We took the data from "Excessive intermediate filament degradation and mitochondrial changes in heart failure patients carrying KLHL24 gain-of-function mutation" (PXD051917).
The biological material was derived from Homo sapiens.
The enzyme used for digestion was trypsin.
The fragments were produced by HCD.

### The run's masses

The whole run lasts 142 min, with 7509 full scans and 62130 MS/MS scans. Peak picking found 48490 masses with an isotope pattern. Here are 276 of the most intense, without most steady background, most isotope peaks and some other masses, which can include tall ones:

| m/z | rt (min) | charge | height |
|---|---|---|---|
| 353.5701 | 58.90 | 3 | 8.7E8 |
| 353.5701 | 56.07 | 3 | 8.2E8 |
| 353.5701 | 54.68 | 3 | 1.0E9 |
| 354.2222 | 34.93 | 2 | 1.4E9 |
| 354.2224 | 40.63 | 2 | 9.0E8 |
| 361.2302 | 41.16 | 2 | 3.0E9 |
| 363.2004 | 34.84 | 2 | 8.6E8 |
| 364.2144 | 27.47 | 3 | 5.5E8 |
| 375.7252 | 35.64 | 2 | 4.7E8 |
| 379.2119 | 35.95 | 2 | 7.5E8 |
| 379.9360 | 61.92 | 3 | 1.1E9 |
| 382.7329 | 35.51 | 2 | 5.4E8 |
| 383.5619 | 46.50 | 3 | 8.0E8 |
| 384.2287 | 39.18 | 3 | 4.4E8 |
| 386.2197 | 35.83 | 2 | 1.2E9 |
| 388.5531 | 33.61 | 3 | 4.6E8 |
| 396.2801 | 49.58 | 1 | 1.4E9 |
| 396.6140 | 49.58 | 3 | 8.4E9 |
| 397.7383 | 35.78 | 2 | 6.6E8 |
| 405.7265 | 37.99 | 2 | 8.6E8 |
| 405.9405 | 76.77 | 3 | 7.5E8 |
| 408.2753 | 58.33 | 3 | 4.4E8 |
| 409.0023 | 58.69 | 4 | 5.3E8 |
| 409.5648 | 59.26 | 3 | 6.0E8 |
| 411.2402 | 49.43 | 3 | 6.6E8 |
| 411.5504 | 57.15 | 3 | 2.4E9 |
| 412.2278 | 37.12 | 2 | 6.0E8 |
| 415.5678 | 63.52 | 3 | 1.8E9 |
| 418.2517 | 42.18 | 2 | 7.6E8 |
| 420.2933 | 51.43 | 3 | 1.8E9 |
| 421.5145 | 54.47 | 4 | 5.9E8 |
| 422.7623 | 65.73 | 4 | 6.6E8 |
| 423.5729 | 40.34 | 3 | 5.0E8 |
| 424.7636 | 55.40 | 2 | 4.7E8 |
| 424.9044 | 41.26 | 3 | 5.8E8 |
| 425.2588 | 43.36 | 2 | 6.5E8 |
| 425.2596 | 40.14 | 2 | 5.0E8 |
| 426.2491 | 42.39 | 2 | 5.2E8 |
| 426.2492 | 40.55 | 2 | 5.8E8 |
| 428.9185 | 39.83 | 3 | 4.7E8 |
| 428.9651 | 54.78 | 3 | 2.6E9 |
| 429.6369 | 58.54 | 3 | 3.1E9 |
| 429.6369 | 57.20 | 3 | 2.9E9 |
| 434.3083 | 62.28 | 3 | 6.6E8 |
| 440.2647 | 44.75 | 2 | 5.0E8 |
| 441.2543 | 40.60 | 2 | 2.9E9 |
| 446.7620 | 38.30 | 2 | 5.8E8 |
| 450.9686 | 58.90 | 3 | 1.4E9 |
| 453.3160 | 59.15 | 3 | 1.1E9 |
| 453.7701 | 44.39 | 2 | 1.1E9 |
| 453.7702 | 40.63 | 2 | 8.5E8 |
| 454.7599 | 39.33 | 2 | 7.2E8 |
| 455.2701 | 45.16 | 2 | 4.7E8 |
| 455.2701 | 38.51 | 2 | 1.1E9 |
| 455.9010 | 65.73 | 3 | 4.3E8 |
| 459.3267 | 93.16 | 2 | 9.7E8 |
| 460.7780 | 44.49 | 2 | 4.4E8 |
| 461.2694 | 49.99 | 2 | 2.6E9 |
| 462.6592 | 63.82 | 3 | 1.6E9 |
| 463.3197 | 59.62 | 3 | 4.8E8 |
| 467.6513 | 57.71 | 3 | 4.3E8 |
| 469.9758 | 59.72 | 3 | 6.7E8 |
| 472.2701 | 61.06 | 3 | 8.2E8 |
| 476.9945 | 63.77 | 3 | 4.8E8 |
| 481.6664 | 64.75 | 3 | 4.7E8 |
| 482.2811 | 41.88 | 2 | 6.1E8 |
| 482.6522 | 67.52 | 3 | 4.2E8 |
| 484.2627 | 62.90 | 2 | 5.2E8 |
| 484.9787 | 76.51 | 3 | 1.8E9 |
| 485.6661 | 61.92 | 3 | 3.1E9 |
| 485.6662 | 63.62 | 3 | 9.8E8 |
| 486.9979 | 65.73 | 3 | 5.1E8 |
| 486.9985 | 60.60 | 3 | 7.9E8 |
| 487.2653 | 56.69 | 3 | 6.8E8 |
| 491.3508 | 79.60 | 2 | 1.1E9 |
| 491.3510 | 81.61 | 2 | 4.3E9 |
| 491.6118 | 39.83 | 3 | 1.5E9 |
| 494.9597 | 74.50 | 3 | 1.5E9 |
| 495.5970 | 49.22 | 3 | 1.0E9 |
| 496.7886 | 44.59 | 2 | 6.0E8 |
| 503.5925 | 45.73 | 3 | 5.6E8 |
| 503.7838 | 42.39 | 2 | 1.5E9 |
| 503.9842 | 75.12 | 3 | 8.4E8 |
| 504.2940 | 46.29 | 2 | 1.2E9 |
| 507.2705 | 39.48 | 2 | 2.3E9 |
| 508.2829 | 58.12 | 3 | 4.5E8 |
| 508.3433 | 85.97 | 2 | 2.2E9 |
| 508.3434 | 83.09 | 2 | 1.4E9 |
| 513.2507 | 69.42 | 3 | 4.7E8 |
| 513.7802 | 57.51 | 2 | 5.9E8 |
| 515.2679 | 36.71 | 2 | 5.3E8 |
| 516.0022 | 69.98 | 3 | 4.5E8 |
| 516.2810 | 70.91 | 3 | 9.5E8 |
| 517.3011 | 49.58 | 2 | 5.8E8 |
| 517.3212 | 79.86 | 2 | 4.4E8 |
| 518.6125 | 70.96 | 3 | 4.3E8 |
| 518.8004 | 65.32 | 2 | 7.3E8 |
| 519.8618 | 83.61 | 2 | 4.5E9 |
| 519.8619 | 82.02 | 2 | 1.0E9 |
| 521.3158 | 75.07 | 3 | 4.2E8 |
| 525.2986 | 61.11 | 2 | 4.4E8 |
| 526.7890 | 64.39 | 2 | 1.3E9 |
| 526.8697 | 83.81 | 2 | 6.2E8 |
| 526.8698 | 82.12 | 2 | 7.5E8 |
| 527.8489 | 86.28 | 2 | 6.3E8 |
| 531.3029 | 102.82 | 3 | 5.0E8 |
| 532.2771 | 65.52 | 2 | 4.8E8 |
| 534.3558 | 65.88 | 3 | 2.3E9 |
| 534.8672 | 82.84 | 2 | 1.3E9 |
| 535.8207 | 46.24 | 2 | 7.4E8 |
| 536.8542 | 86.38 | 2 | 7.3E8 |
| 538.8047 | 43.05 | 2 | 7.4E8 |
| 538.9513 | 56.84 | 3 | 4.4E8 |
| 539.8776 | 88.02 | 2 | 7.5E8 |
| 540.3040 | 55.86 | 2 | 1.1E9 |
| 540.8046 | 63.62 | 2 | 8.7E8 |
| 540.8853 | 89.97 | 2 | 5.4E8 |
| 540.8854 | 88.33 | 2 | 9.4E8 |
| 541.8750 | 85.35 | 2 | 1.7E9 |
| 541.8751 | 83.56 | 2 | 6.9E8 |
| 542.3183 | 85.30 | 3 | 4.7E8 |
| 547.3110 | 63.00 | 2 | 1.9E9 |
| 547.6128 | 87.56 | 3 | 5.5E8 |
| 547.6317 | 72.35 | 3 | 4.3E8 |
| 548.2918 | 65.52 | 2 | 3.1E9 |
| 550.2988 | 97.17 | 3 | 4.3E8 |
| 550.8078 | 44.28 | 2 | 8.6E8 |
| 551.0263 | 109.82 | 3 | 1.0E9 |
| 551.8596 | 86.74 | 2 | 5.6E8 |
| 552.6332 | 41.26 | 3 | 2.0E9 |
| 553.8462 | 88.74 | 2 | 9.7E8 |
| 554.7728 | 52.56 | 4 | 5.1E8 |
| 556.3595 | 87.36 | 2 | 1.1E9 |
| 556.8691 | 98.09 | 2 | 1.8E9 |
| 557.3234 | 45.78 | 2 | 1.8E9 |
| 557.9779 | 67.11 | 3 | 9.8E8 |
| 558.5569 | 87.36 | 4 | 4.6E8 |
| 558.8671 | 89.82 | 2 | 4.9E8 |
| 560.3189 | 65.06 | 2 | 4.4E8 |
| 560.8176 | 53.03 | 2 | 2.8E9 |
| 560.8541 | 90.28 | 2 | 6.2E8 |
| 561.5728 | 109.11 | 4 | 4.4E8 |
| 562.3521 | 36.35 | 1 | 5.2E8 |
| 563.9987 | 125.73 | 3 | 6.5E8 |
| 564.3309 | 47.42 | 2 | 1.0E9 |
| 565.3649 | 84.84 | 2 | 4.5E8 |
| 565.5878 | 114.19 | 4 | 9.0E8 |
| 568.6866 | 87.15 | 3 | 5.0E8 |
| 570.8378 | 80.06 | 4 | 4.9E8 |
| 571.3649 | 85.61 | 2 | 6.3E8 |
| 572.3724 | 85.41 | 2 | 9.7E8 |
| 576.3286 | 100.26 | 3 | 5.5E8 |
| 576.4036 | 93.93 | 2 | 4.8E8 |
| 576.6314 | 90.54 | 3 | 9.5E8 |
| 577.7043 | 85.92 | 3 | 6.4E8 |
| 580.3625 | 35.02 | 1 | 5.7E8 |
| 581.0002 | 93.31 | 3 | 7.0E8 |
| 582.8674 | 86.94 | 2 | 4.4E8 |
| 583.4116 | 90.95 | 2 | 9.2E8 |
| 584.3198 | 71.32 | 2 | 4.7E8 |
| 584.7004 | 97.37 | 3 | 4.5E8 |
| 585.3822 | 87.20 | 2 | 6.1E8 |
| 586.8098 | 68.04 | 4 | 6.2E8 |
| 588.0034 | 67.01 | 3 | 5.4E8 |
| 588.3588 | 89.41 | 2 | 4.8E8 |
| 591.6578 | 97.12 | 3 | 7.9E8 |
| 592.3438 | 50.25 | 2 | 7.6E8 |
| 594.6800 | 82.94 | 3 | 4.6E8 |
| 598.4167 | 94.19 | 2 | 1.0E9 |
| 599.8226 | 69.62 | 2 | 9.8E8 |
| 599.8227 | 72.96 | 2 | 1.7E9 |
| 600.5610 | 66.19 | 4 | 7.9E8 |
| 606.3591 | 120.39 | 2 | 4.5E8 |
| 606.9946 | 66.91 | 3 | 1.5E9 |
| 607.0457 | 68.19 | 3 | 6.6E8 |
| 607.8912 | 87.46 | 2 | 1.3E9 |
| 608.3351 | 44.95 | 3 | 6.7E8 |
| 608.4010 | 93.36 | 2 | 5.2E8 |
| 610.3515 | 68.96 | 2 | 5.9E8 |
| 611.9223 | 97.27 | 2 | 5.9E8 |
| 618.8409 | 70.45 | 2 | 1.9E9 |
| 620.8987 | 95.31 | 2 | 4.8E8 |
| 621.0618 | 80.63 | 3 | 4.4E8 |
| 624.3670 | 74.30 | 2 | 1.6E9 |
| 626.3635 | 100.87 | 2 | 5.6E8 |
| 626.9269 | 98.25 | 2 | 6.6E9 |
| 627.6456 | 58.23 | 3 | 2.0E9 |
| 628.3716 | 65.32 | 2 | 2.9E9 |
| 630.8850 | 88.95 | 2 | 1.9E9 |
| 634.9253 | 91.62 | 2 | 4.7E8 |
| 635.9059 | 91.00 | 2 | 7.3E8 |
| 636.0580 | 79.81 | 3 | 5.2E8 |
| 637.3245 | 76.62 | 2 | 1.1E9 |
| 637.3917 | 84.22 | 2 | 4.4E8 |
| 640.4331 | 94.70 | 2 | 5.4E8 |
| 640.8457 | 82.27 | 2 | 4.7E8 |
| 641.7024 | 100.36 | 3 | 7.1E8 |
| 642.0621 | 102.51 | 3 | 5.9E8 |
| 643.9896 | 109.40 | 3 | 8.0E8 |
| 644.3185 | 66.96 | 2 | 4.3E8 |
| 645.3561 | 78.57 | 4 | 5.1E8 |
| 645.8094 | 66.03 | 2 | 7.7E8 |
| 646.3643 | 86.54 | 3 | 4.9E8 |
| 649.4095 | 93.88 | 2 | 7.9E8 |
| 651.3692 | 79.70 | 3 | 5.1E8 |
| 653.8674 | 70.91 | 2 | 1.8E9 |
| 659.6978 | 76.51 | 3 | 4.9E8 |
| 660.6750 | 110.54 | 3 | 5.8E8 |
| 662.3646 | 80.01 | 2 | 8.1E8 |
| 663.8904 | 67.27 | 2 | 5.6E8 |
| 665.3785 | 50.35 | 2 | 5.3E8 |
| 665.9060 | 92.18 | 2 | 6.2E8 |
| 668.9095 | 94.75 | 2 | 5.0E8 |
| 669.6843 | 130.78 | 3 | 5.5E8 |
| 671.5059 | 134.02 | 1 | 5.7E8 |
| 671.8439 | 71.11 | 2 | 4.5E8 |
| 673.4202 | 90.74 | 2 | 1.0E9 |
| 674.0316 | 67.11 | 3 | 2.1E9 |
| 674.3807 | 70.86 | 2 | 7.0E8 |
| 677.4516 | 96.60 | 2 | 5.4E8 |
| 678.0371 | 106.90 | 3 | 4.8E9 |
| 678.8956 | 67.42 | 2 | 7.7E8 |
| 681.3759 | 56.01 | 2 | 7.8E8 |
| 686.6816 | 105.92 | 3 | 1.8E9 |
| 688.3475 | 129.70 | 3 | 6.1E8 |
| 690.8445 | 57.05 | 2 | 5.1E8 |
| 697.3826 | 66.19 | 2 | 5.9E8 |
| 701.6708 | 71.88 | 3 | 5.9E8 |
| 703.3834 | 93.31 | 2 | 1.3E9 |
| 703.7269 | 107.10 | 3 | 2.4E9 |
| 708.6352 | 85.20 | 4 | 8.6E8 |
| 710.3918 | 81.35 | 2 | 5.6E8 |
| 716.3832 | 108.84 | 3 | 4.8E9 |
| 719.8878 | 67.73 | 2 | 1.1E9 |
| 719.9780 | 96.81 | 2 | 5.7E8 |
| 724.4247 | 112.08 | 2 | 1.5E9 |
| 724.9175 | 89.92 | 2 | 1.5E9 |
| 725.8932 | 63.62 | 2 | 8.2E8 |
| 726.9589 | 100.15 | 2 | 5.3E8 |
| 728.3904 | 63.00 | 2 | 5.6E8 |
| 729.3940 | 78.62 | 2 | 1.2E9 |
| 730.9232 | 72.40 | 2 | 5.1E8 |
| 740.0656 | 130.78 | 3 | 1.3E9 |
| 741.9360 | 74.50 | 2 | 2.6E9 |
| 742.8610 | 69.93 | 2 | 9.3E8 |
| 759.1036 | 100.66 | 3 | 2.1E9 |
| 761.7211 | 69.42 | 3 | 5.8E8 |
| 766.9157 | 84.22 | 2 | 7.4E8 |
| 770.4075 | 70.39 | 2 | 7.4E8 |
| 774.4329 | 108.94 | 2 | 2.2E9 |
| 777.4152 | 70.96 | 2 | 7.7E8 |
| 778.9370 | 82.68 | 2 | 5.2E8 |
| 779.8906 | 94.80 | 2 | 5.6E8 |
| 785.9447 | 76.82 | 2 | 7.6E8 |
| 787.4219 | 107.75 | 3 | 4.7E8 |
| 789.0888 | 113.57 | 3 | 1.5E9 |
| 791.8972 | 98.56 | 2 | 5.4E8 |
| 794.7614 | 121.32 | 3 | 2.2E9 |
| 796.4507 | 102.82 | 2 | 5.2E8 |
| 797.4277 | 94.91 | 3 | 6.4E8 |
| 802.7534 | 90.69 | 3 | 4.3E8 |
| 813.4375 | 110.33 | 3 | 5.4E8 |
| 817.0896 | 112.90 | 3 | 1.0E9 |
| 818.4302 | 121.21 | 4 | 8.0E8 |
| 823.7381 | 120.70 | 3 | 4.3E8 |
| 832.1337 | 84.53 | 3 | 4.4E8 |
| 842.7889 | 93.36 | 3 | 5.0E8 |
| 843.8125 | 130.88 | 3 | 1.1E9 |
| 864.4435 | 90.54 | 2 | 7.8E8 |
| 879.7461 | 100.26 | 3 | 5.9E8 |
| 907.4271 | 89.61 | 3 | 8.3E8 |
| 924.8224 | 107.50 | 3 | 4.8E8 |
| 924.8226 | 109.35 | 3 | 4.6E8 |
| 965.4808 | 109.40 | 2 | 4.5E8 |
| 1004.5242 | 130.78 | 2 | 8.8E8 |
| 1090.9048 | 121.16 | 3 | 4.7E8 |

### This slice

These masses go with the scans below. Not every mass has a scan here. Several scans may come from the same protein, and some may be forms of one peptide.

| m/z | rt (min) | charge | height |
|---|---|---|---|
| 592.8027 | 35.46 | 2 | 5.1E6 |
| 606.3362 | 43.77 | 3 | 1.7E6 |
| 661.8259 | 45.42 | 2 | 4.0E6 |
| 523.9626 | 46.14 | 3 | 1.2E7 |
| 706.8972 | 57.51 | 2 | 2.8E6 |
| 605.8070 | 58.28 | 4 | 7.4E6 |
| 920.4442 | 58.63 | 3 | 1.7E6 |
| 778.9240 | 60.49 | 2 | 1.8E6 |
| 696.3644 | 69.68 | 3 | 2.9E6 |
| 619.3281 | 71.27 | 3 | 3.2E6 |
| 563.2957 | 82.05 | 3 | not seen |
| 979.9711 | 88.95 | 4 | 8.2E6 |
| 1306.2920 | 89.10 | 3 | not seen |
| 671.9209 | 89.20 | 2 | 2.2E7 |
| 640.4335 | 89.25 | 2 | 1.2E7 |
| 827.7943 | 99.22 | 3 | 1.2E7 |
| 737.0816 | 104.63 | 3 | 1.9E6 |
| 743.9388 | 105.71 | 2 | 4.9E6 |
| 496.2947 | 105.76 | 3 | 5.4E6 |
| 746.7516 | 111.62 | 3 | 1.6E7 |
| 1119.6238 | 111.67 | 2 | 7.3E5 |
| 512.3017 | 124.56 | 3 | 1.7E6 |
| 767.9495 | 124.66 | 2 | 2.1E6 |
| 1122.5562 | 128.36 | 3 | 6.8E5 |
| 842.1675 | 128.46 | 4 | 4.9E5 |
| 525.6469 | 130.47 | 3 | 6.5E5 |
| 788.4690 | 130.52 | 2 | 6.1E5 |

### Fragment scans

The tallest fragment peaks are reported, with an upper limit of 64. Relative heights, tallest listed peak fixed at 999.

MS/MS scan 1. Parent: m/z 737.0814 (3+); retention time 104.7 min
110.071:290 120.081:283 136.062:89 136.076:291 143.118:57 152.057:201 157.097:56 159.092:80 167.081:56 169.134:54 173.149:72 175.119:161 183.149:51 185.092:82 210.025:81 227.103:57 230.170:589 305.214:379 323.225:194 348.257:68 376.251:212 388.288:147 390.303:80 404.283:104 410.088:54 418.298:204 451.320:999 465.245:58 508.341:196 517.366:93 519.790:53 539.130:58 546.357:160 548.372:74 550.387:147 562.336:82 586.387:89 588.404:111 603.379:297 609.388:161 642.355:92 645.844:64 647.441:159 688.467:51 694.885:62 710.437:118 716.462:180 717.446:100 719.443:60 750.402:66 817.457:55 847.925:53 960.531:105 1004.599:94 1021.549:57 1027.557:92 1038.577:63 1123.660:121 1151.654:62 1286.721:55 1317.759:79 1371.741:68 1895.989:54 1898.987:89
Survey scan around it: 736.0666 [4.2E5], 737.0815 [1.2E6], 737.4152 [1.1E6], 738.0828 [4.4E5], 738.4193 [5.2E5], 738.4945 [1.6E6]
Ranking:
#1 (+304.21)-LREMFGLYGQTTGK(+304.21) (0.99)
From: Small COPII coat GTPase SAR1B (SAR1B, Q9Y6B6)
Labelled peaks: 451.320 = y1; 508.341 = y2; 609.388 = y3; 710.437 = y4; 418.298 = b1; 1038.577 = b6; 519.790 = b6++; 1151.654 = b7; 1371.741 = b9; 750.402 = b10++; 817.457 = b4-NH3; 1021.549 = b6-NH3; 390.303 = a1; 1123.660 = a7; 120.081 = F immonium; 136.076 = Y immonium; 305.214 = tag ion

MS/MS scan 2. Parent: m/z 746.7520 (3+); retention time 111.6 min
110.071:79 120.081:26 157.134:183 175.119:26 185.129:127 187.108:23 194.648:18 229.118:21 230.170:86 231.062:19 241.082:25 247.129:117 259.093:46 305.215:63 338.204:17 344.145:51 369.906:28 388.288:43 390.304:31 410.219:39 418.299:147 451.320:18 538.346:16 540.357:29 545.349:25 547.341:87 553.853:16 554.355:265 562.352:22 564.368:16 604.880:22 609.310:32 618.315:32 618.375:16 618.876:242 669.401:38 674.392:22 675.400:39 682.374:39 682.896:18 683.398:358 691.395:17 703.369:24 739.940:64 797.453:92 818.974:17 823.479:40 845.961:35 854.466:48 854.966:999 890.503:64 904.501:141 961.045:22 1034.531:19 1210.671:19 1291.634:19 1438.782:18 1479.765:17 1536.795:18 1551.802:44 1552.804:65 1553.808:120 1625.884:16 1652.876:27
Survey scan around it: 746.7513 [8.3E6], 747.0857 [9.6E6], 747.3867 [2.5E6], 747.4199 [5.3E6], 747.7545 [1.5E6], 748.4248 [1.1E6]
Ranking:
#1 (+304.21)-IEQK(+304.21)EELDDVIALD (0.99)
From: SUMO-activating enzyme subunit 2 (UBA2, Q9UBT2)
Labelled peaks: 247.129 = y2; 418.299 = b1; 547.341 = b2; 675.400 = b3; 554.355 = b4++; 618.876 = b5++; 683.398 = b6++; 739.940 = b7++; 797.453 = b8++; 854.966 = b9++; 904.501 = b10++; 961.045 = b11++; 229.118 = y2-H2O; 545.349 = b4-H2O++; 674.392 = b6-H2O++; 845.961 = b9-H2O++; 390.304 = a1; 157.134 = int. IA-CO; 185.129 = int. IA; 231.062 = int. DD; 241.082 = int. EE-H2O; 259.093 = int. EE; 344.145 = int. LDD; 562.352 = int. K(+304.21)E; 691.395 = int. K(+304.21)EE; 305.215 = tag ion

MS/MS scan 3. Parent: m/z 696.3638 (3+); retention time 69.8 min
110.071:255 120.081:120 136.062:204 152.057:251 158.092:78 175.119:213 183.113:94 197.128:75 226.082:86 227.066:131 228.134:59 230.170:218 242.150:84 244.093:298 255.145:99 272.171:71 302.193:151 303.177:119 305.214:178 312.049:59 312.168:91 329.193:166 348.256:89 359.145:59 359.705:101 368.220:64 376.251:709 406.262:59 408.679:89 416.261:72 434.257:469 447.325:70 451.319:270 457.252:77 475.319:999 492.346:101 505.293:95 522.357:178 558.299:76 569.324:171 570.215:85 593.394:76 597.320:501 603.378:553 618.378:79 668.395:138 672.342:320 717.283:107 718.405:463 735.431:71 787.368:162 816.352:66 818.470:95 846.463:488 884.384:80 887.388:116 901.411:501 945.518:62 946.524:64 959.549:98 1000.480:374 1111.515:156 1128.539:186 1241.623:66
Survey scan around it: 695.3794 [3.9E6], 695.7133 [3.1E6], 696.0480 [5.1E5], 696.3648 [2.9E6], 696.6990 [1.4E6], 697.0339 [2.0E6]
Ranking:
#1 (+304.21)-AVQDQLQVNDNTQGPR (0.99)
From: Nesprin-3 (SYNE3, Q6ZMZ3)
Labelled peaks: 175.119 = y1; 272.171 = y2; 329.193 = y3; 457.252 = y4; 558.299 = y5; 672.342 = y6; 787.368 = y7; 901.411 = y8; 1000.480 = y9; 1128.539 = y10; 1241.623 = y11; 376.251 = b1; 475.319 = b2; 603.378 = b3; 718.405 = b4; 846.463 = b5; 959.549 = b6; 158.092 = y1-NH3; 255.145 = y2-NH3; 312.168 = y3-NH3; 884.384 = y8-NH3; 1111.515 = y10-NH3; 348.256 = a1; 447.325 = a2; 818.470 = a5; 228.134 = int. VQ; 242.150 = int. QL; 244.093 = int. QD; 305.214 = tag ion

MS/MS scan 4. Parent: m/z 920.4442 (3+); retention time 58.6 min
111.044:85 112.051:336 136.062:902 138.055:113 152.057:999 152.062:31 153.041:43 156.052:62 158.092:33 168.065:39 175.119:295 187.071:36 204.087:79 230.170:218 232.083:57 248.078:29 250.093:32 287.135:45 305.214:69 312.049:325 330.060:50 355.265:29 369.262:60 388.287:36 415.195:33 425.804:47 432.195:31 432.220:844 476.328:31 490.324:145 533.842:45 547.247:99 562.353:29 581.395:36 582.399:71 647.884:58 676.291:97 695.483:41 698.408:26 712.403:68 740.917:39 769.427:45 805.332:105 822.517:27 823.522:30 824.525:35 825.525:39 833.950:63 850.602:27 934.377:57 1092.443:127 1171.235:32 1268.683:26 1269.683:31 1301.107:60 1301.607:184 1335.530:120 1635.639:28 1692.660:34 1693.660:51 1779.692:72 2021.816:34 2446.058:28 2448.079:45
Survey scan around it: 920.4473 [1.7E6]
Ranking:
#1 (+304.21)-K(+304.21)LESGGGGEGGEGTEEEDGAER picked at isotope +1 (0.99)
From: Protein arginine N-methyltransferase 6 (PRMT6, Q96LA8)
Labelled peaks: 175.119 = y1; 432.220 = y4; 547.247 = y5; 676.291 = y6; 805.332 = y7; 934.377 = y8; 1092.443 = y10; 1335.530 = y13; 1635.639 = y17; 1692.660 = y18; 1779.692 = y19; 2021.816 = y21; 369.262 = b1++; 850.602 = b2; 425.804 = b2++; 490.324 = b3++; 533.842 = b4++; 562.353 = b5++; 647.884 = b8++; 712.403 = b9++; 740.917 = b10++; 769.427 = b11++; 833.950 = b12++; 158.092 = y1-NH3; 287.135 = y2-NH3; 415.195 = y4-NH3; 305.214 = tag ion; 1693.660 = y18 isotope

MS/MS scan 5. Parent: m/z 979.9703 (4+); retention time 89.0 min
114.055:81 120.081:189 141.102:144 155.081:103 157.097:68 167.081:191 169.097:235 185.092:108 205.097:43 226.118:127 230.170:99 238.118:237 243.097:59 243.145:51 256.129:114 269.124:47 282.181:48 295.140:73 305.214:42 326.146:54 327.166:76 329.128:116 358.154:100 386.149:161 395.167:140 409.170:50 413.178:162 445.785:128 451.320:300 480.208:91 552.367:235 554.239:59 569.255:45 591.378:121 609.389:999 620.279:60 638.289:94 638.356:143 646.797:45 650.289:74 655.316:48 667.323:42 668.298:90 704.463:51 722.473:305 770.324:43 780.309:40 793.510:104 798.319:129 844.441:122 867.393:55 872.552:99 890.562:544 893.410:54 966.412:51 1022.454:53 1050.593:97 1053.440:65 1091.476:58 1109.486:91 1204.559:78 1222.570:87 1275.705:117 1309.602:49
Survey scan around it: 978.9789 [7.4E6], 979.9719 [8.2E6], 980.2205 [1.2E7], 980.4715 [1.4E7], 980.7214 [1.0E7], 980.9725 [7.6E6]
Ranking:
#1 (+42.01)-AEPSAATQSHSISSSSFGAEPSAPGGGGSPGAC(+57.02)PALGTK(+304.21) (0.90)
From: Reticulon-3 (RTN3, O95197)
Labelled peaks: 451.320 = y1; 552.367 = y2; 609.389 = y3; 722.473 = y4; 793.510 = y5; 890.562 = y6; 445.785 = y6++; 1050.593 = y7; 1275.705 = y10; 638.356 = y10++; 844.441 = y16++; 114.055 = b1; 243.097 = b2; 569.255 = b6; 1022.454 = b10; 1109.486 = b11; 1222.570 = b12; 1309.602 = b13; 591.378 = y3-H2O; 704.463 = y4-H2O; 872.552 = y6-H2O; 409.170 = b4-H2O; 480.208 = b5-H2O; 1091.476 = b11-H2O; 1204.559 = b12-H2O; 646.797 = b13-NH3++; 141.102 = int. AP-CO; 155.081 = int. PG; 157.097 = int. PS-CO; 167.081 = int. PS-H2O; 169.097 = int. AP; 185.092 = int. PS; 205.097 = int. FG; 226.118 = int. APG; 238.118 = int. PSA-H2O; 256.129 = int. PSA; 269.124 = int. PGGG; 282.181 = int. PAL; 326.146 = int. PGGGG; 327.166 = int. PSAA; 329.128 = int. AC(+57.02)P; 386.149 = int. PGAC(+57.02); 413.178 = int. PGGGGS; 554.239 = int. PGAC(+57.02)PA; 120.081 = F immonium; 305.214 = tag ion

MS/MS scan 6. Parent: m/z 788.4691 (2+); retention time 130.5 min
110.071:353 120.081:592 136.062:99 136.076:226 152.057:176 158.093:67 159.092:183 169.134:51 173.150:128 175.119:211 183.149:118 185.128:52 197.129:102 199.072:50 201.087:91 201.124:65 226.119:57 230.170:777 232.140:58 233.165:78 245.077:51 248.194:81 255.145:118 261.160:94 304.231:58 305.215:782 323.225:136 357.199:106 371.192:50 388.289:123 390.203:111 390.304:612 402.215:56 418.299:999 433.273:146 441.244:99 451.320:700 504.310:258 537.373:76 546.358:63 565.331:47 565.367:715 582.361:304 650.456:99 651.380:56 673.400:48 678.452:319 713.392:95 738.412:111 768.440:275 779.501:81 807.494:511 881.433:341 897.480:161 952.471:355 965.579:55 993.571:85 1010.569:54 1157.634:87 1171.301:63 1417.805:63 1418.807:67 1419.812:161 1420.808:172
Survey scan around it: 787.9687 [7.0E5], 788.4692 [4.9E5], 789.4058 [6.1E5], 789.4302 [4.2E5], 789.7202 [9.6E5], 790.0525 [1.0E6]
Ranking:
#1 (+304.21)-IFIEWMK(+304.21) picked at isotope +1 (0.99)
From: Acetyl-coenzyme A synthetase, cytoplasmic (ACSS2, Q9NR19)
Labelled peaks: 451.320 = y1; 582.361 = y2; 768.440 = y3; 897.480 = y4; 1010.569 = y5; 1157.634 = y6; 418.299 = b1; 565.367 = b2; 678.452 = b3; 807.494 = b4; 993.571 = b5; 565.331 = y2-NH3; 390.304 = a1; 537.373 = a2; 650.456 = a3; 779.501 = a4; 965.579 = a5; 233.165 = int. FI-CO; 261.160 = int. FI; 390.203 = int. FIE; 120.081 = F immonium; 159.092 = W immonium; 305.215 = tag ion

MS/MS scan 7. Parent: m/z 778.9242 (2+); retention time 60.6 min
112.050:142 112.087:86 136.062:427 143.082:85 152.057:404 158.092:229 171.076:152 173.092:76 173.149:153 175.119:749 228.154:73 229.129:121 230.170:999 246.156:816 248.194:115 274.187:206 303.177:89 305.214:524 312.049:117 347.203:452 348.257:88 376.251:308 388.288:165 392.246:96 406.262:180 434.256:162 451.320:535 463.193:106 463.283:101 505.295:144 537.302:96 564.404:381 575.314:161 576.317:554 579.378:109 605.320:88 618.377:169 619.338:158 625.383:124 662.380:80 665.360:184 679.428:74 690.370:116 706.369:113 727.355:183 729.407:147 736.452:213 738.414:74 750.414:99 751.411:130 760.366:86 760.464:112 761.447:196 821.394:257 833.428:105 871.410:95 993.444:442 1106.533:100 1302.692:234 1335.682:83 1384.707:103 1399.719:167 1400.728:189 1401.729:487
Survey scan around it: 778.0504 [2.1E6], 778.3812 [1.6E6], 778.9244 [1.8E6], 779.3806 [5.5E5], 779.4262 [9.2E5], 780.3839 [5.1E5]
Ranking:
#1 (+304.21)-ASNEDGDIK(+304.21) (0.99)
From: SUMO-activating enzyme subunit 2 (UBA2, Q9UBT2)
Labelled peaks: 451.320 = y1; 564.404 = y2; 679.428 = y3; 736.452 = y4; 376.251 = b1; 463.283 = b2; 706.369 = b4; 821.394 = b5; 993.444 = b7; 1106.533 = b8; 348.257 = a1; 305.214 = tag ion

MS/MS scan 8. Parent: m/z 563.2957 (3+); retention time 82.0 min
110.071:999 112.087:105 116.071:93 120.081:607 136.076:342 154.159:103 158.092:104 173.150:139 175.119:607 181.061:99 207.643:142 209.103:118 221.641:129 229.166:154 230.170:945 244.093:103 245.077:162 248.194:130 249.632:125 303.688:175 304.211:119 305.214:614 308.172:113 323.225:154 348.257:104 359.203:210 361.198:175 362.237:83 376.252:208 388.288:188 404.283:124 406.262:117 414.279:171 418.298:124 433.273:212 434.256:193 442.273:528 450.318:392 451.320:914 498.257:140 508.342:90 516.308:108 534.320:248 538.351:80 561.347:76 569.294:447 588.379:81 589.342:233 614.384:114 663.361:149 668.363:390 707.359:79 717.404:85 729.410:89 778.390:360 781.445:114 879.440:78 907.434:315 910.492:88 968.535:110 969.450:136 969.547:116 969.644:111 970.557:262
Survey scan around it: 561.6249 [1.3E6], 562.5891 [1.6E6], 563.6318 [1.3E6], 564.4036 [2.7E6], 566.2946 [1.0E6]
Ranking:
#1 (+304.21)-AGTEDELVAHWR (0.99)
From: Nesprin-3 (SYNE3, Q6ZMZ3)
Labelled peaks: 175.119 = y1; 361.198 = y2; 498.257 = y3; 249.632 = y3++; 569.294 = y4; 668.363 = y5; 781.445 = y6; 910.492 = y7; 376.252 = b1; 433.273 = b2; 534.320 = b3; 663.361 = b4; 778.390 = b5; 907.434 = b6; 158.092 = y1-NH3; 516.308 = b3-H2O; 348.257 = a1; 879.440 = a6; 308.172 = int. VAH; 110.071 = H immonium; 112.087 = R-NH3 immonium; 305.214 = tag ion

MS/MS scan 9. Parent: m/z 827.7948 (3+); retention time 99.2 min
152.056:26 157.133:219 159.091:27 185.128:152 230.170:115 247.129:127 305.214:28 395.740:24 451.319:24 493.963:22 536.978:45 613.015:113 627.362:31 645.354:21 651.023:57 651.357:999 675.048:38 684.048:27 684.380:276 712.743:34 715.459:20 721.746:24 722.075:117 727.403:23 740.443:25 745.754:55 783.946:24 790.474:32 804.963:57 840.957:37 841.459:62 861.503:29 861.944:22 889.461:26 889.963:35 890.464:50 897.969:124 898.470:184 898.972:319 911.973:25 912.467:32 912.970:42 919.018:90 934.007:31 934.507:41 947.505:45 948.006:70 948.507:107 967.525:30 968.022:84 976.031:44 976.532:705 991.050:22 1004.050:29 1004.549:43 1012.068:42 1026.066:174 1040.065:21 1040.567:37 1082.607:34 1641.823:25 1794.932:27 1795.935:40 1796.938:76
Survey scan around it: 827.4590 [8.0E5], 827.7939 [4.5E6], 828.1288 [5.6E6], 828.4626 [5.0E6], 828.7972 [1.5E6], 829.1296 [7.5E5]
Against scan 2, the neutral mass is about 243.13 Da heavier. Shared peaks include that scan's y2. Shifted by that mass, divided by the ion's charge: that scan's b2 to 790.474 (b4 here), b5++ to 740.443 (b7++ here), b6++ to 804.963 (b8++ here), b7++ to 861.503 (b9++ here), b8++ to 919.018 (b10++ here).
Ranking:
#1 (+304.21)-SRIEQK(+304.21)EELDDVIALD (0.99)
From: SUMO-activating enzyme subunit 2 (UBA2, Q9UBT2)
Labelled peaks: 247.129 = y2; 967.525 = y14++; 790.474 = b4; 395.740 = b4++; 740.443 = b7++; 804.963 = b8++; 861.503 = b9++; 919.018 = b10++; 976.532 = b11++; 1026.066 = b12++; 1082.607 = b13++; 968.022 = b11-NH3++; 305.214 = tag ion

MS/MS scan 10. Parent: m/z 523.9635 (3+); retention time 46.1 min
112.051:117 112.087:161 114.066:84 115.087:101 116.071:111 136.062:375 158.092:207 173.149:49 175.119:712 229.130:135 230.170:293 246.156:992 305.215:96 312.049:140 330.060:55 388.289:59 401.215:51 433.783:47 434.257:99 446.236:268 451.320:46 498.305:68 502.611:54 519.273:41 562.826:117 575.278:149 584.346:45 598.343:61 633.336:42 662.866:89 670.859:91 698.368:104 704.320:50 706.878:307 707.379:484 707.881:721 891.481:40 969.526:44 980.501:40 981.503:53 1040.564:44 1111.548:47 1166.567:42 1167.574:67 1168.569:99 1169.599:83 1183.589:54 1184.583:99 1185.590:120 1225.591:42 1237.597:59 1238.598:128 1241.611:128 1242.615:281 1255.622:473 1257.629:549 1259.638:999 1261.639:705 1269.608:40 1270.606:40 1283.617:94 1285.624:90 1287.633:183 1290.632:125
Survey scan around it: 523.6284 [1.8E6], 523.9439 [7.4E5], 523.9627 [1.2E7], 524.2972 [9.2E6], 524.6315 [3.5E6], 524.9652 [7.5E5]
Ranking:
#1 (+304.21)-EK(+304.21)EEAEAR (0.99)
From: DnaJ homolog subfamily C member 2 (DNAJC2, Q99543)
Labelled peaks: 175.119 = y1; 246.156 = y2; 446.236 = y4; 575.278 = y5; 704.320 = y6; 434.257 = b1; 433.783 = b2++; 498.305 = b3++; 562.826 = b4++; 598.343 = b5++; 662.866 = b6++; 158.092 = y1-NH3; 229.130 = y2-NH3; 112.087 = R-NH3 immonium; 305.215 = tag ion

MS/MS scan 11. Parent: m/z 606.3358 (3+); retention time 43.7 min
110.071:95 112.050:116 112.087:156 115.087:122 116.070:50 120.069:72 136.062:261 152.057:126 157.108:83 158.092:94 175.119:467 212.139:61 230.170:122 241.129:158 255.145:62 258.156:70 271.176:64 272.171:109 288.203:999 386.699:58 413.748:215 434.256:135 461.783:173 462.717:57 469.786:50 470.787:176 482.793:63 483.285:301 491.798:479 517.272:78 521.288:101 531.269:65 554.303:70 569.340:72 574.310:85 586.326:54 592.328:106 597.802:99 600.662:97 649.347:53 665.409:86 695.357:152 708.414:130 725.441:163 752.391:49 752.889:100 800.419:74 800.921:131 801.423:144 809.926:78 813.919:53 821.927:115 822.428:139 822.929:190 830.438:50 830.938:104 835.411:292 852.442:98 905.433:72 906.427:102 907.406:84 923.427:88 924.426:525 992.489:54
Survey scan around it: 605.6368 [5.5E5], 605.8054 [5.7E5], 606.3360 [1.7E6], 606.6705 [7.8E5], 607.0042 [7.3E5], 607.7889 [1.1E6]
Ranking:
#1 (+304.21)-ESAGADTRPTVRPR (0.99)
From: NADH dehydrogenase [ubiquinone] iron-sulfur protein 3, mitochondrial (NDUFS3, O75489)
Labelled peaks: 175.119 = y1; 272.171 = y2; 725.441 = y6; 491.798 = y8++; 434.256 = b1; 521.288 = b2; 592.328 = b3; 649.347 = b4; 835.411 = b6; 157.108 = y1-H2O; 158.092 = y1-NH3; 255.145 = y2-NH3; 708.414 = y6-NH3; 482.793 = y8-H2O++; 483.285 = y8-NH3++; 574.310 = b3-H2O; 600.662 = precursor-NH3+++; 112.087 = R-NH3 immonium

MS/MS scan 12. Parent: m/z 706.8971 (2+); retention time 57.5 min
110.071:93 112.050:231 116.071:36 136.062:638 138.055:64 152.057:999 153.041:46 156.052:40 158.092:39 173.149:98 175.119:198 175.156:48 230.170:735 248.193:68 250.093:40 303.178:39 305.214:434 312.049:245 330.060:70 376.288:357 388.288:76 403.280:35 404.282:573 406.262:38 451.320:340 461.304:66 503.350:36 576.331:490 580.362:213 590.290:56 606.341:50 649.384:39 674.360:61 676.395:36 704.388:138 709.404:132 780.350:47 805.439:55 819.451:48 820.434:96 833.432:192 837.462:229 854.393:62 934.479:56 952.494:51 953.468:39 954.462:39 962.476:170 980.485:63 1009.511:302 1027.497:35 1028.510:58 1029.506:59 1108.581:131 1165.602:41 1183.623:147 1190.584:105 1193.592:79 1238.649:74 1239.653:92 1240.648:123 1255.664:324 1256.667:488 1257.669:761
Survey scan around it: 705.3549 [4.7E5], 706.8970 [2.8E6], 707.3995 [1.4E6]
Ranking:
#1 (+304.21)-VGDQEEK(+304.21) (0.99)
From: Protein arginine N-methyltransferase 6 (PRMT6, Q96LA8)
Labelled peaks: 451.320 = y1; 580.362 = y2; 709.404 = y3; 837.462 = y4; 952.494 = y5; 1009.511 = y6; 404.282 = b1; 461.304 = b2; 576.331 = b3; 704.388 = b4; 833.432 = b5; 962.476 = b6; 819.451 = y4-H2O; 820.434 = y4-NH3; 934.479 = y5-H2O; 376.288 = a1; 676.395 = a4; 805.439 = a5; 305.214 = tag ion

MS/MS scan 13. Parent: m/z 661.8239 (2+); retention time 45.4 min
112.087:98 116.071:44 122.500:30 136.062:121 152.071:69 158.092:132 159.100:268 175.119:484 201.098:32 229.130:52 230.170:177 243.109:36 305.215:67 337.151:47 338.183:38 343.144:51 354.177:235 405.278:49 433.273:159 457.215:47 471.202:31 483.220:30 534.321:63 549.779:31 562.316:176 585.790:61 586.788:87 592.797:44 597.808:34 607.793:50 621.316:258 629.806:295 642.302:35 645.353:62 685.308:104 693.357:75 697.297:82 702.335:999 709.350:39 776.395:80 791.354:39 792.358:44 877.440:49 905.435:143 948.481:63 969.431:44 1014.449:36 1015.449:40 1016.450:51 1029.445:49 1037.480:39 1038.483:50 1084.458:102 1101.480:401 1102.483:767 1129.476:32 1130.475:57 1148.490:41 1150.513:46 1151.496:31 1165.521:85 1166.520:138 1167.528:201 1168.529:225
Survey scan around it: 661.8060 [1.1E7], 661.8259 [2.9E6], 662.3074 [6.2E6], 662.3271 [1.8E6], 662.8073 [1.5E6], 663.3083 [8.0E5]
Ranking:
#1 (+304.21)-SNDPMNQGR (0.75)
From: Spermatogenesis-associated serine-rich protein 2 (SPATS2, Q86XZ4), if the peptide is right
Labelled peaks: 175.119 = y1; 702.335 = y6; 621.316 = b3; 158.092 = y1-NH3; 457.215 = y4-NH3; 685.308 = y6-NH3; 343.144 = int. PMN; 471.202 = int. PMNQ; 112.087 = R-NH3 immonium; 305.215 = tag ion

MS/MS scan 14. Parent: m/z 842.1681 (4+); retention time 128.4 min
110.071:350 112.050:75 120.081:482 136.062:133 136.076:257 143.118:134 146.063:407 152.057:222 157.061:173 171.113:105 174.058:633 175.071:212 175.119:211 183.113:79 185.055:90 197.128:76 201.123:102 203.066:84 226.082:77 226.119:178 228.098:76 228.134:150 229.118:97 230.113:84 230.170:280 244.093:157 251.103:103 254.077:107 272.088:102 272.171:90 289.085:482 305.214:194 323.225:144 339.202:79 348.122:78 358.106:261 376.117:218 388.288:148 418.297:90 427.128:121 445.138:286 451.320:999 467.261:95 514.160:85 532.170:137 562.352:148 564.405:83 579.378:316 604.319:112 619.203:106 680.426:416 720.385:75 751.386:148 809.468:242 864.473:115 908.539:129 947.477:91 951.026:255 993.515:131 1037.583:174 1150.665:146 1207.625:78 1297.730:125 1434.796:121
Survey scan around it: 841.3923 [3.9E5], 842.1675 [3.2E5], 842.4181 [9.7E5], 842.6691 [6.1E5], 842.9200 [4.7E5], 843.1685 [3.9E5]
Ranking:
#1 (+42.01)-MDSSSSSSAAGLGAVDPQLQHFIEVETQK(+304.21) (0.90)
From: Mitochondrial import inner membrane translocase subunit Tim8 A (TIMM8A, O60220)
Labelled peaks: 451.320 = y1; 579.378 = y2; 680.426 = y3; 809.468 = y4; 908.539 = y5; 1037.583 = y6; 1150.665 = y7; 1297.730 = y8; 1434.796 = y9; 951.026 = y13++; 174.058 = b1; 289.085 = b2; 376.117 = b3; 562.352 = y2-NH3; 358.106 = b3-H2O; 445.138 = b4-H2O; 532.170 = b5-H2O; 619.203 = b6-H2O; 146.063 = a1; 348.122 = a3; 143.118 = int. GL-CO; 157.061 = int. SS-H2O; 171.113 = int. GL; 175.071 = int. SS; 185.055 = int. DS-H2O; 201.123 = int. EV-CO; 203.066 = int. DS; 226.119 = int. PQ; 228.134 = int. GLG; 229.118 = int. EV; 230.113 = int. TQ; 339.202 = int. PQL; 467.261 = int. PQLQ; 604.319 = int. PQLQH; 751.386 = int. PQLQHF; 110.071 = H immonium; 120.081 = F immonium; 305.214 = tag ion

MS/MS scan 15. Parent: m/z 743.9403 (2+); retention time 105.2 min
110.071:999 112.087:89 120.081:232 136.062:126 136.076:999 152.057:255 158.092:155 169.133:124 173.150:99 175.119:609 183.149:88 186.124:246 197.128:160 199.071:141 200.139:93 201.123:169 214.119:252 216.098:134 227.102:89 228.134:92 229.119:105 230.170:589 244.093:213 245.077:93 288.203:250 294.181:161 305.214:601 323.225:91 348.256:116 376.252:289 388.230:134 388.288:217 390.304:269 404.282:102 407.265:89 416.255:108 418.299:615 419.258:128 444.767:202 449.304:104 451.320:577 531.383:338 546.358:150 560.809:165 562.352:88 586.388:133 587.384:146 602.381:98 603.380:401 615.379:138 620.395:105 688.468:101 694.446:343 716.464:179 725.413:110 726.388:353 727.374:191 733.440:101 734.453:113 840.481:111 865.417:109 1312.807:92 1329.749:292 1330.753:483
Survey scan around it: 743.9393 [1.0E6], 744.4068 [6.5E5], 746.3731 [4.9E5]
Ranking:
#1 (+304.21)-LLSLPMQQPR (0.90)
From: CMP-N-acetylneuraminate-beta-galactosamide-alpha-2,3-sialyltransferase 4 (ST3GAL4, Q11206)
Labelled peaks: 175.119 = y1; 418.299 = b1; 531.383 = b2; 158.092 = y1-NH3; 390.304 = a1; 112.087 = R-NH3 immonium; 305.214 = tag ion

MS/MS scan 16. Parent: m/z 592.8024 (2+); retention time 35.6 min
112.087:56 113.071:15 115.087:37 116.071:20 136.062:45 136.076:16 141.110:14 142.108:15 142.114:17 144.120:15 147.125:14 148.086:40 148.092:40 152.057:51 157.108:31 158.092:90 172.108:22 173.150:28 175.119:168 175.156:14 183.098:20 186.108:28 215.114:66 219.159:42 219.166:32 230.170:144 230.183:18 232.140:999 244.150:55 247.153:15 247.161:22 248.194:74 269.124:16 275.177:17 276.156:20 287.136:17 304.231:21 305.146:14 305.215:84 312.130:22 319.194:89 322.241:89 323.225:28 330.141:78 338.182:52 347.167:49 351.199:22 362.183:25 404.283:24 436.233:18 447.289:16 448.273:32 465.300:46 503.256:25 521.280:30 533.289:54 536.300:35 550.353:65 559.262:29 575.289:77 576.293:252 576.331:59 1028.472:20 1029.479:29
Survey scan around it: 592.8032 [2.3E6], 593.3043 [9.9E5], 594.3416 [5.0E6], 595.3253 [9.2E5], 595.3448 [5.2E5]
Ranking: not identified

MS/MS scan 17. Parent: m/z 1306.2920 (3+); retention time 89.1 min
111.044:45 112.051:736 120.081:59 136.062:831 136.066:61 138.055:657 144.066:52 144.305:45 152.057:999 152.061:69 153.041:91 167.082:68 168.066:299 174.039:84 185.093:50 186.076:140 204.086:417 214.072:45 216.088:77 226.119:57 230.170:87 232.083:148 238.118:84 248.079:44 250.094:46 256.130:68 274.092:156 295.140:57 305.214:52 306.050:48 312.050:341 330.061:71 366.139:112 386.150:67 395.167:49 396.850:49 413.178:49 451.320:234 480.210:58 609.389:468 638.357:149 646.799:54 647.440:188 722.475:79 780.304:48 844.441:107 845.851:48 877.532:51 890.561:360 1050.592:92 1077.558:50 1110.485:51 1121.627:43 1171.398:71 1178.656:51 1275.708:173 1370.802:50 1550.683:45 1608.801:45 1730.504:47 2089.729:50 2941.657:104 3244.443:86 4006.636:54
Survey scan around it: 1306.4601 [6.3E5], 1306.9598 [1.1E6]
The same neutral mass as scan 5, in a different charge state and at about the same time. Shared peaks include that scan's y1, y3, y4, y6, y7, y10, y10++ and y16++.
Ranking:
#1 (+42.01)-AEPSAATQSHSISSSSFGAEPSAPGGGGSPGAC(+57.02)PALGTK(+304.21) (0.60)
From: Reticulon-3 (RTN3, O95197), if the peptide is right
Labelled peaks: 451.320 = y1; 609.389 = y3; 722.475 = y4; 890.561 = y6; 1050.592 = y7; 1121.627 = y8; 1178.656 = y9; 1275.708 = y10; 638.357 = y10++; 844.441 = y16++; 480.210 = b5-H2O; 226.119 = int. APG; 238.118 = int. PSA-H2O; 256.130 = int. PSA; 386.150 = int. PGAC(+57.02); 413.178 = int. PGGGGS; 120.081 = F immonium; 305.214 = tag ion

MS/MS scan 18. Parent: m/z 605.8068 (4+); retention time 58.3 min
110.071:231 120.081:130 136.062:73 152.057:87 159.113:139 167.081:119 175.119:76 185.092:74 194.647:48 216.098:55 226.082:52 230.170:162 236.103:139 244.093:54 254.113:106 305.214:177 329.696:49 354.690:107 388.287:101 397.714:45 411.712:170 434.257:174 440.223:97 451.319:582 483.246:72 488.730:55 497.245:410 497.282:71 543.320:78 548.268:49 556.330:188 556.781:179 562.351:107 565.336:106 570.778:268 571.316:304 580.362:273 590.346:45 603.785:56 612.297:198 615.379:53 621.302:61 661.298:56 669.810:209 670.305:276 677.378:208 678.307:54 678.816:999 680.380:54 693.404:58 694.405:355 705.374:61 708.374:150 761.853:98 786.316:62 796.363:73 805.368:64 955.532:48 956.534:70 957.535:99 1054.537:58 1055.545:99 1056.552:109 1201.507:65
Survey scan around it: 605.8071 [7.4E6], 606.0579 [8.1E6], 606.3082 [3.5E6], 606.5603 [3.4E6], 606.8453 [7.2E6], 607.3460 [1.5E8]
Ranking:
#1 (+304.21)-EHHNGNFTDPSSVNEK(+304.21) (0.99)
From: Vacuole membrane protein 1 (VMP1, Q96GC9)
Labelled peaks: 451.319 = y1; 580.362 = y2; 694.405 = y3; 434.257 = b1; 571.316 = b2; 708.374 = b3; 354.690 = b3++; 411.712 = b4++; 440.223 = b5++; 497.245 = b6++; 570.778 = b7++; 621.302 = b8++; 678.816 = b9++; 562.351 = y2-H2O; 677.378 = y3-NH3; 488.730 = b6-NH3++; 612.297 = b8-H2O++; 669.810 = b9-H2O++; 670.305 = b9-NH3++; 761.853 = b11-H2O++; 805.368 = b12-H2O++; 543.320 = a2; 680.380 = a3; 167.081 = int. PS-H2O; 185.092 = int. PS; 216.098 = int. NE-CO; 226.082 = int. NE-H2O; 244.093 = int. NE; 110.071 = H immonium; 120.081 = F immonium; 305.214 = tag ion

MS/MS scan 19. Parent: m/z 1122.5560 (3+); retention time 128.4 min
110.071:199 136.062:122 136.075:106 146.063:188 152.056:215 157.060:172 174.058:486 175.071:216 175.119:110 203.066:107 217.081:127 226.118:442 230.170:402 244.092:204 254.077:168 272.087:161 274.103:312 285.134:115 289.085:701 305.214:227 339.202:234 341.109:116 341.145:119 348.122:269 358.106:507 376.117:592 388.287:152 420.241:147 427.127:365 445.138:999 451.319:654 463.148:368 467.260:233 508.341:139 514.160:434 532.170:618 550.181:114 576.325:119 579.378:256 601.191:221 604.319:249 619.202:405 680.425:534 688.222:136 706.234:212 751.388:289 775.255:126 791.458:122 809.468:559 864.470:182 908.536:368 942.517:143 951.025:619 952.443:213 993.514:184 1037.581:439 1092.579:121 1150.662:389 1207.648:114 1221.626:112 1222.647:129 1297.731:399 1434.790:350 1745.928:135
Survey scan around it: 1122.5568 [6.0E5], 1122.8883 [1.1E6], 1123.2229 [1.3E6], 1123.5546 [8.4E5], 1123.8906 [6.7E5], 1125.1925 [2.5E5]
The same neutral mass as scan 14, at another charge and at about the same time. Shared peaks include that scan's y3, y4, y5, y6, y7, y8, y9 and y13++.
Ranking:
#1 (+42.01)-MDSSSSSSAAGLGAVDPQLQHFIEVETQK(+304.21) (0.99)
From: Mitochondrial import inner membrane translocase subunit Tim8 A (TIMM8A, O60220)
Labelled peaks: 451.319 = y1; 579.378 = y2; 680.425 = y3; 809.468 = y4; 908.536 = y5; 1037.581 = y6; 1150.662 = y7; 1297.731 = y8; 1434.790 = y9; 951.025 = y13++; 174.058 = b1; 289.085 = b2; 376.117 = b3; 463.148 = b4; 550.181 = b5; 791.458 = y4-H2O; 942.517 = y13-NH3++; 358.106 = b3-H2O; 445.138 = b4-H2O; 532.170 = b5-H2O; 619.202 = b6-H2O; 706.234 = b7-H2O; 146.063 = a1; 348.122 = a3; 157.060 = int. SS-H2O; 175.071 = int. SS; 203.066 = int. DS; 226.118 = int. PQ; 285.134 = int. HF; 339.202 = int. PQL; 341.145 = int. DPQ; 467.260 = int. PQLQ; 604.319 = int. PQLQH; 751.388 = int. PQLQHF; 110.071 = H immonium; 305.214 = tag ion

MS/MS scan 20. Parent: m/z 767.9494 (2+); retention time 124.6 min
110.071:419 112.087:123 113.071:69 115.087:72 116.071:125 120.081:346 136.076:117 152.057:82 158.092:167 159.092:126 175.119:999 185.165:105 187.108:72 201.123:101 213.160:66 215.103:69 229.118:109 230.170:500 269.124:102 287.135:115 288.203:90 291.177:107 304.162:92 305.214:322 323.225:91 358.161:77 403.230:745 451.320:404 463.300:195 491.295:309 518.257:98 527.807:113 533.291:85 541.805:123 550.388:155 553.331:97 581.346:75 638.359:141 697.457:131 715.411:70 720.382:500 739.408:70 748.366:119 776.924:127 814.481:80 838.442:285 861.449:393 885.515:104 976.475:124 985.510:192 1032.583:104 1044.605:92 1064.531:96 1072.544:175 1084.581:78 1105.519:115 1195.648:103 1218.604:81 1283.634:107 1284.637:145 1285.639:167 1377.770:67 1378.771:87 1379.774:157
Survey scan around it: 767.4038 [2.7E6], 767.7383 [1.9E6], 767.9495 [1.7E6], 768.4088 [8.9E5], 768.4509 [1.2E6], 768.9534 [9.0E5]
Ranking:
#1 (+304.21)-WFEAFVK(+304.21) (0.99)
From: DnaJ homolog subfamily C member 2 (DNAJC2, Q99543)
Labelled peaks: 451.320 = y1; 550.388 = y2; 697.457 = y3; 1044.605 = y6; 491.295 = b1; 638.359 = b2; 838.442 = b4; 985.510 = b5; 1084.581 = b6; 463.300 = a1; 739.408 = a3; 120.081 = F immonium; 159.092 = W immonium; 305.214 = tag ion
Likely also present: (+304.21)-HRLQNEIEDLMVDVER (3+), giving 175.119 = y1; 304.162 = y2; 403.230 = y3; 518.257 = y4; 748.366 = y6; 861.449 = y7; 976.475 = y8; 1105.519 = y9; 1218.604 = y10

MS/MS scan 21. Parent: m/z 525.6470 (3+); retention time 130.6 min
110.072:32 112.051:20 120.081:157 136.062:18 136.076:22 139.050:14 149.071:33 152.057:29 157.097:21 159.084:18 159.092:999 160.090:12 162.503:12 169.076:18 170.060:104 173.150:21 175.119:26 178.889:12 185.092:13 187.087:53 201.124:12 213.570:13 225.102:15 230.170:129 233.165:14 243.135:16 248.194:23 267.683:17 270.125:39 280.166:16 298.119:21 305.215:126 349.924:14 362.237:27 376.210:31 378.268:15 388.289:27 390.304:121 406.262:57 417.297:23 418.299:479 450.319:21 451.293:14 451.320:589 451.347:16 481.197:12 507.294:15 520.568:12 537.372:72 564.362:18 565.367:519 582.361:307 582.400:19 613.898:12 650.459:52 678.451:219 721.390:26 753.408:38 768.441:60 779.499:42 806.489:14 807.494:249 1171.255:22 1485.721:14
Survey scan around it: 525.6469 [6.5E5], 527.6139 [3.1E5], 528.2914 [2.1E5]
Ranking:
#1 (+304.21)-IFIEWMK(+304.21) (0.98)
From: Acetyl-coenzyme A synthetase, cytoplasmic (ACSS2, Q9NR19)
Labelled peaks: 451.320 = y1; 582.361 = y2; 768.441 = y3; 418.299 = b1; 565.367 = b2; 678.451 = b3; 807.494 = b4; 376.210 = y3-NH3++; 390.304 = a1; 537.372 = a2; 650.459 = a3; 779.499 = a4; 243.135 = int. IE; 120.081 = F immonium; 159.092 = W immonium; 305.215 = tag ion

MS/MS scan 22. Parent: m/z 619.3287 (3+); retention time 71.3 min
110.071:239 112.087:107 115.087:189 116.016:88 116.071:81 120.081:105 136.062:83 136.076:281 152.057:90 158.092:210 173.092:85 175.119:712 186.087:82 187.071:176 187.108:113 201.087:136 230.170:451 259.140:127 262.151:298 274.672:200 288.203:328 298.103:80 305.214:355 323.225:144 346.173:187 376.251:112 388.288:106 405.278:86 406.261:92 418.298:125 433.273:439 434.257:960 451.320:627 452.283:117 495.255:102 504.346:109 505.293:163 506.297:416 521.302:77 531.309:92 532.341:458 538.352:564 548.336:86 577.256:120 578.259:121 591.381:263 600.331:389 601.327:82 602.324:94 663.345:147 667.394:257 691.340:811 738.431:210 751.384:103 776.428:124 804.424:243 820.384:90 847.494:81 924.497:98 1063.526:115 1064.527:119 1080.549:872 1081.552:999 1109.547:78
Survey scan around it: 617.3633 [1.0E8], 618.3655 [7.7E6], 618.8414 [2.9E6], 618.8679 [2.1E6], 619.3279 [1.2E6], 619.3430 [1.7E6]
Ranking:
#1 (+304.21)-EPC(+57.02)LQGEAESK(+304.21) (0.99)
From: CMP-N-acetylneuraminate-beta-galactosamide-alpha-2,3-sialyltransferase 4 (ST3GAL4, Q11206)
Labelled peaks: 451.320 = y1; 538.352 = y2; 667.394 = y3; 738.431 = y4; 924.497 = y6; 434.257 = b1; 531.309 = b2; 691.340 = b3; 804.424 = b4; 406.261 = a1; 776.428 = a4; 305.214 = tag ion

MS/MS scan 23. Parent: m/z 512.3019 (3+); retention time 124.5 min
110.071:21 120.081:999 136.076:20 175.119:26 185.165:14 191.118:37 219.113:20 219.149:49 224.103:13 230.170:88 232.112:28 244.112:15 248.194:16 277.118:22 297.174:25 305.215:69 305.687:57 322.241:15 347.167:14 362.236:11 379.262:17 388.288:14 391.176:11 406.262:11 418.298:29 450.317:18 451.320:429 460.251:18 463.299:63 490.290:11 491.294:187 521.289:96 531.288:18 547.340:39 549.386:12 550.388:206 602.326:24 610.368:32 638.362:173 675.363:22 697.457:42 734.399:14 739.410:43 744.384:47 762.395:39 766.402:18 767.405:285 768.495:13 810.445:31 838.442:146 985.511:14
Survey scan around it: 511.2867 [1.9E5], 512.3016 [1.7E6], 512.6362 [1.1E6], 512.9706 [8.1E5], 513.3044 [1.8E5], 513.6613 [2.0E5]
Same neutral mass as scan 20, at another charge and at about the same time. The peaks in common include that scan's b1, b2, b4, b5, y1, y2 and y3.
Ranking:
#1 (+304.21)-WFEAFVK(+304.21) (0.99)
From: DnaJ homolog subfamily C member 2 (DNAJC2, Q99543)
Labelled peaks: 451.320 = y1; 550.388 = y2; 697.457 = y3; 768.495 = y4; 491.294 = b1; 638.362 = b2; 767.405 = b3; 838.442 = b4; 985.511 = b5; 463.299 = a1; 610.368 = a2; 739.410 = a3; 810.445 = a4; 191.118 = int. AF-CO; 219.113 = int. AF; 277.118 = int. FE; 120.081 = F immonium; 305.215 = tag ion

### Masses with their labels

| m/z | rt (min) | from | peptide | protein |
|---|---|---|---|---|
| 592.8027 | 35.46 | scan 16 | no label | - |
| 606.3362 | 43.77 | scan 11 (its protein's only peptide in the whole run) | (+304.21)-ESAGADTRPTVRPR | NDUFS3 (rests on one peptide) |
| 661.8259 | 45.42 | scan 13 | (+304.21)-SNDPMNQGR (uncertain) | SPATS2, if the peptide is right |
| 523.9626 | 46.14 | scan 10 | (+304.21)-EK(+304.21)EEAEAR | DNAJC2 |
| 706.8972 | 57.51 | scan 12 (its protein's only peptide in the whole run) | (+304.21)-VGDQEEK(+304.21) | PRMT6 (rests on one peptide) |
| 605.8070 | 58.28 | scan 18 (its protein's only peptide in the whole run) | (+304.21)-EHHNGNFTDPSSVNEK(+304.21) | VMP1 (rests on one peptide) |
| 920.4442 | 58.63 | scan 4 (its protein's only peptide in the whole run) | (+304.21)-K(+304.21)LESGGGGEGGEGTEEEDGAER picked at isotope +1 | PRMT6 (rests on one peptide) |
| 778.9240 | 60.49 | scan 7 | (+304.21)-ASNEDGDIK(+304.21) | UBA2 |
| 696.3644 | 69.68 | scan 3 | (+304.21)-AVQDQLQVNDNTQGPR | SYNE3 |
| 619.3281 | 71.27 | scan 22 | (+304.21)-EPC(+57.02)LQGEAESK(+304.21) | ST3GAL4 |
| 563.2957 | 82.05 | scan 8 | (+304.21)-AGTEDELVAHWR | SYNE3 |
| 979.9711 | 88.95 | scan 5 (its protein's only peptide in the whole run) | (+42.01)-AEPSAATQSHSISSSSFGAEPSAPGGGGSPGAC(+57.02)PALGTK(+304.21) | RTN3 (rests on one peptide) |
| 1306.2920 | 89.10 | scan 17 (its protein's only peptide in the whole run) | (+42.01)-AEPSAATQSHSISSSSFGAEPSAPGGGGSPGAC(+57.02)PALGTK(+304.21) (uncertain) | RTN3, if the peptide is right (rests on one peptide) |
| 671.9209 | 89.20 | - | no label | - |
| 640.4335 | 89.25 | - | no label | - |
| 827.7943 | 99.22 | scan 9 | (+304.21)-SRIEQK(+304.21)EELDDVIALD | UBA2 |
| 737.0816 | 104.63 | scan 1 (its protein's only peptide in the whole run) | (+304.21)-LREMFGLYGQTTGK(+304.21) | SAR1B (rests on one peptide) |
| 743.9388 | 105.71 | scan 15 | (+304.21)-LLSLPMQQPR | ST3GAL4 |
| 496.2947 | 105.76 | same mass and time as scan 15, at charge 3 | (+304.21)-LLSLPMQQPR | ST3GAL4 |
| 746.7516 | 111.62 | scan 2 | (+304.21)-IEQK(+304.21)EELDDVIALD | UBA2 |
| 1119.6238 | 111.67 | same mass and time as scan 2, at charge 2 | (+304.21)-IEQK(+304.21)EELDDVIALD | UBA2 |
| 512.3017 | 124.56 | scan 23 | (+304.21)-WFEAFVK(+304.21) | DNAJC2 |
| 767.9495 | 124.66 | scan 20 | (+304.21)-WFEAFVK(+304.21) | DNAJC2 |
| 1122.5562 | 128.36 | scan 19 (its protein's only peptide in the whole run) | (+42.01)-MDSSSSSSAAGLGAVDPQLQHFIEVETQK(+304.21) | TIMM8A (rests on one peptide) |
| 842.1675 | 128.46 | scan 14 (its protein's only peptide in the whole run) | (+42.01)-MDSSSSSSAAGLGAVDPQLQHFIEVETQK(+304.21) | TIMM8A (rests on one peptide) |
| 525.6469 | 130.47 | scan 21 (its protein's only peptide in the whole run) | (+304.21)-IFIEWMK(+304.21) | ACSS2 (rests on one peptide) |
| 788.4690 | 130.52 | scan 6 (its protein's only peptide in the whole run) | (+304.21)-IFIEWMK(+304.21) picked at isotope +1 | ACSS2 (rests on one peptide) |

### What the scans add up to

- Scans 2, 7 and 9: 3 peptides of SUMO-activating enzyme subunit 2 (UBA2, Q9UBT2). These scans cover residues 228-236 and 625-640 of its 640 residues.
- Scans 3 and 8: 2 peptides of Nesprin-3 (SYNE3, Q6ZMZ3). These scans cover residues 22-37 and 365-376 of its 975 residues.
- Scans 4 and 12: 2 peptides of Protein arginine N-methyltransferase 6 (PRMT6, Q96LA8). These scans cover residues 8-29 and 361-367 of its 375 residues.
- Scans 10, 20 and 23: 2 peptides of DnaJ homolog subfamily C member 2 (DNAJC2, Q99543). These scans cover residues 34-40 and 425-432 of its 621 residues.
- Scans 15 and 22: 2 peptides of CMP-N-acetylneuraminate-beta-galactosamide-alpha-2,3-sialyltransferase 4 (ST3GAL4, Q11206). These scans cover residues 44-54 and 244-253 of its 333 residues.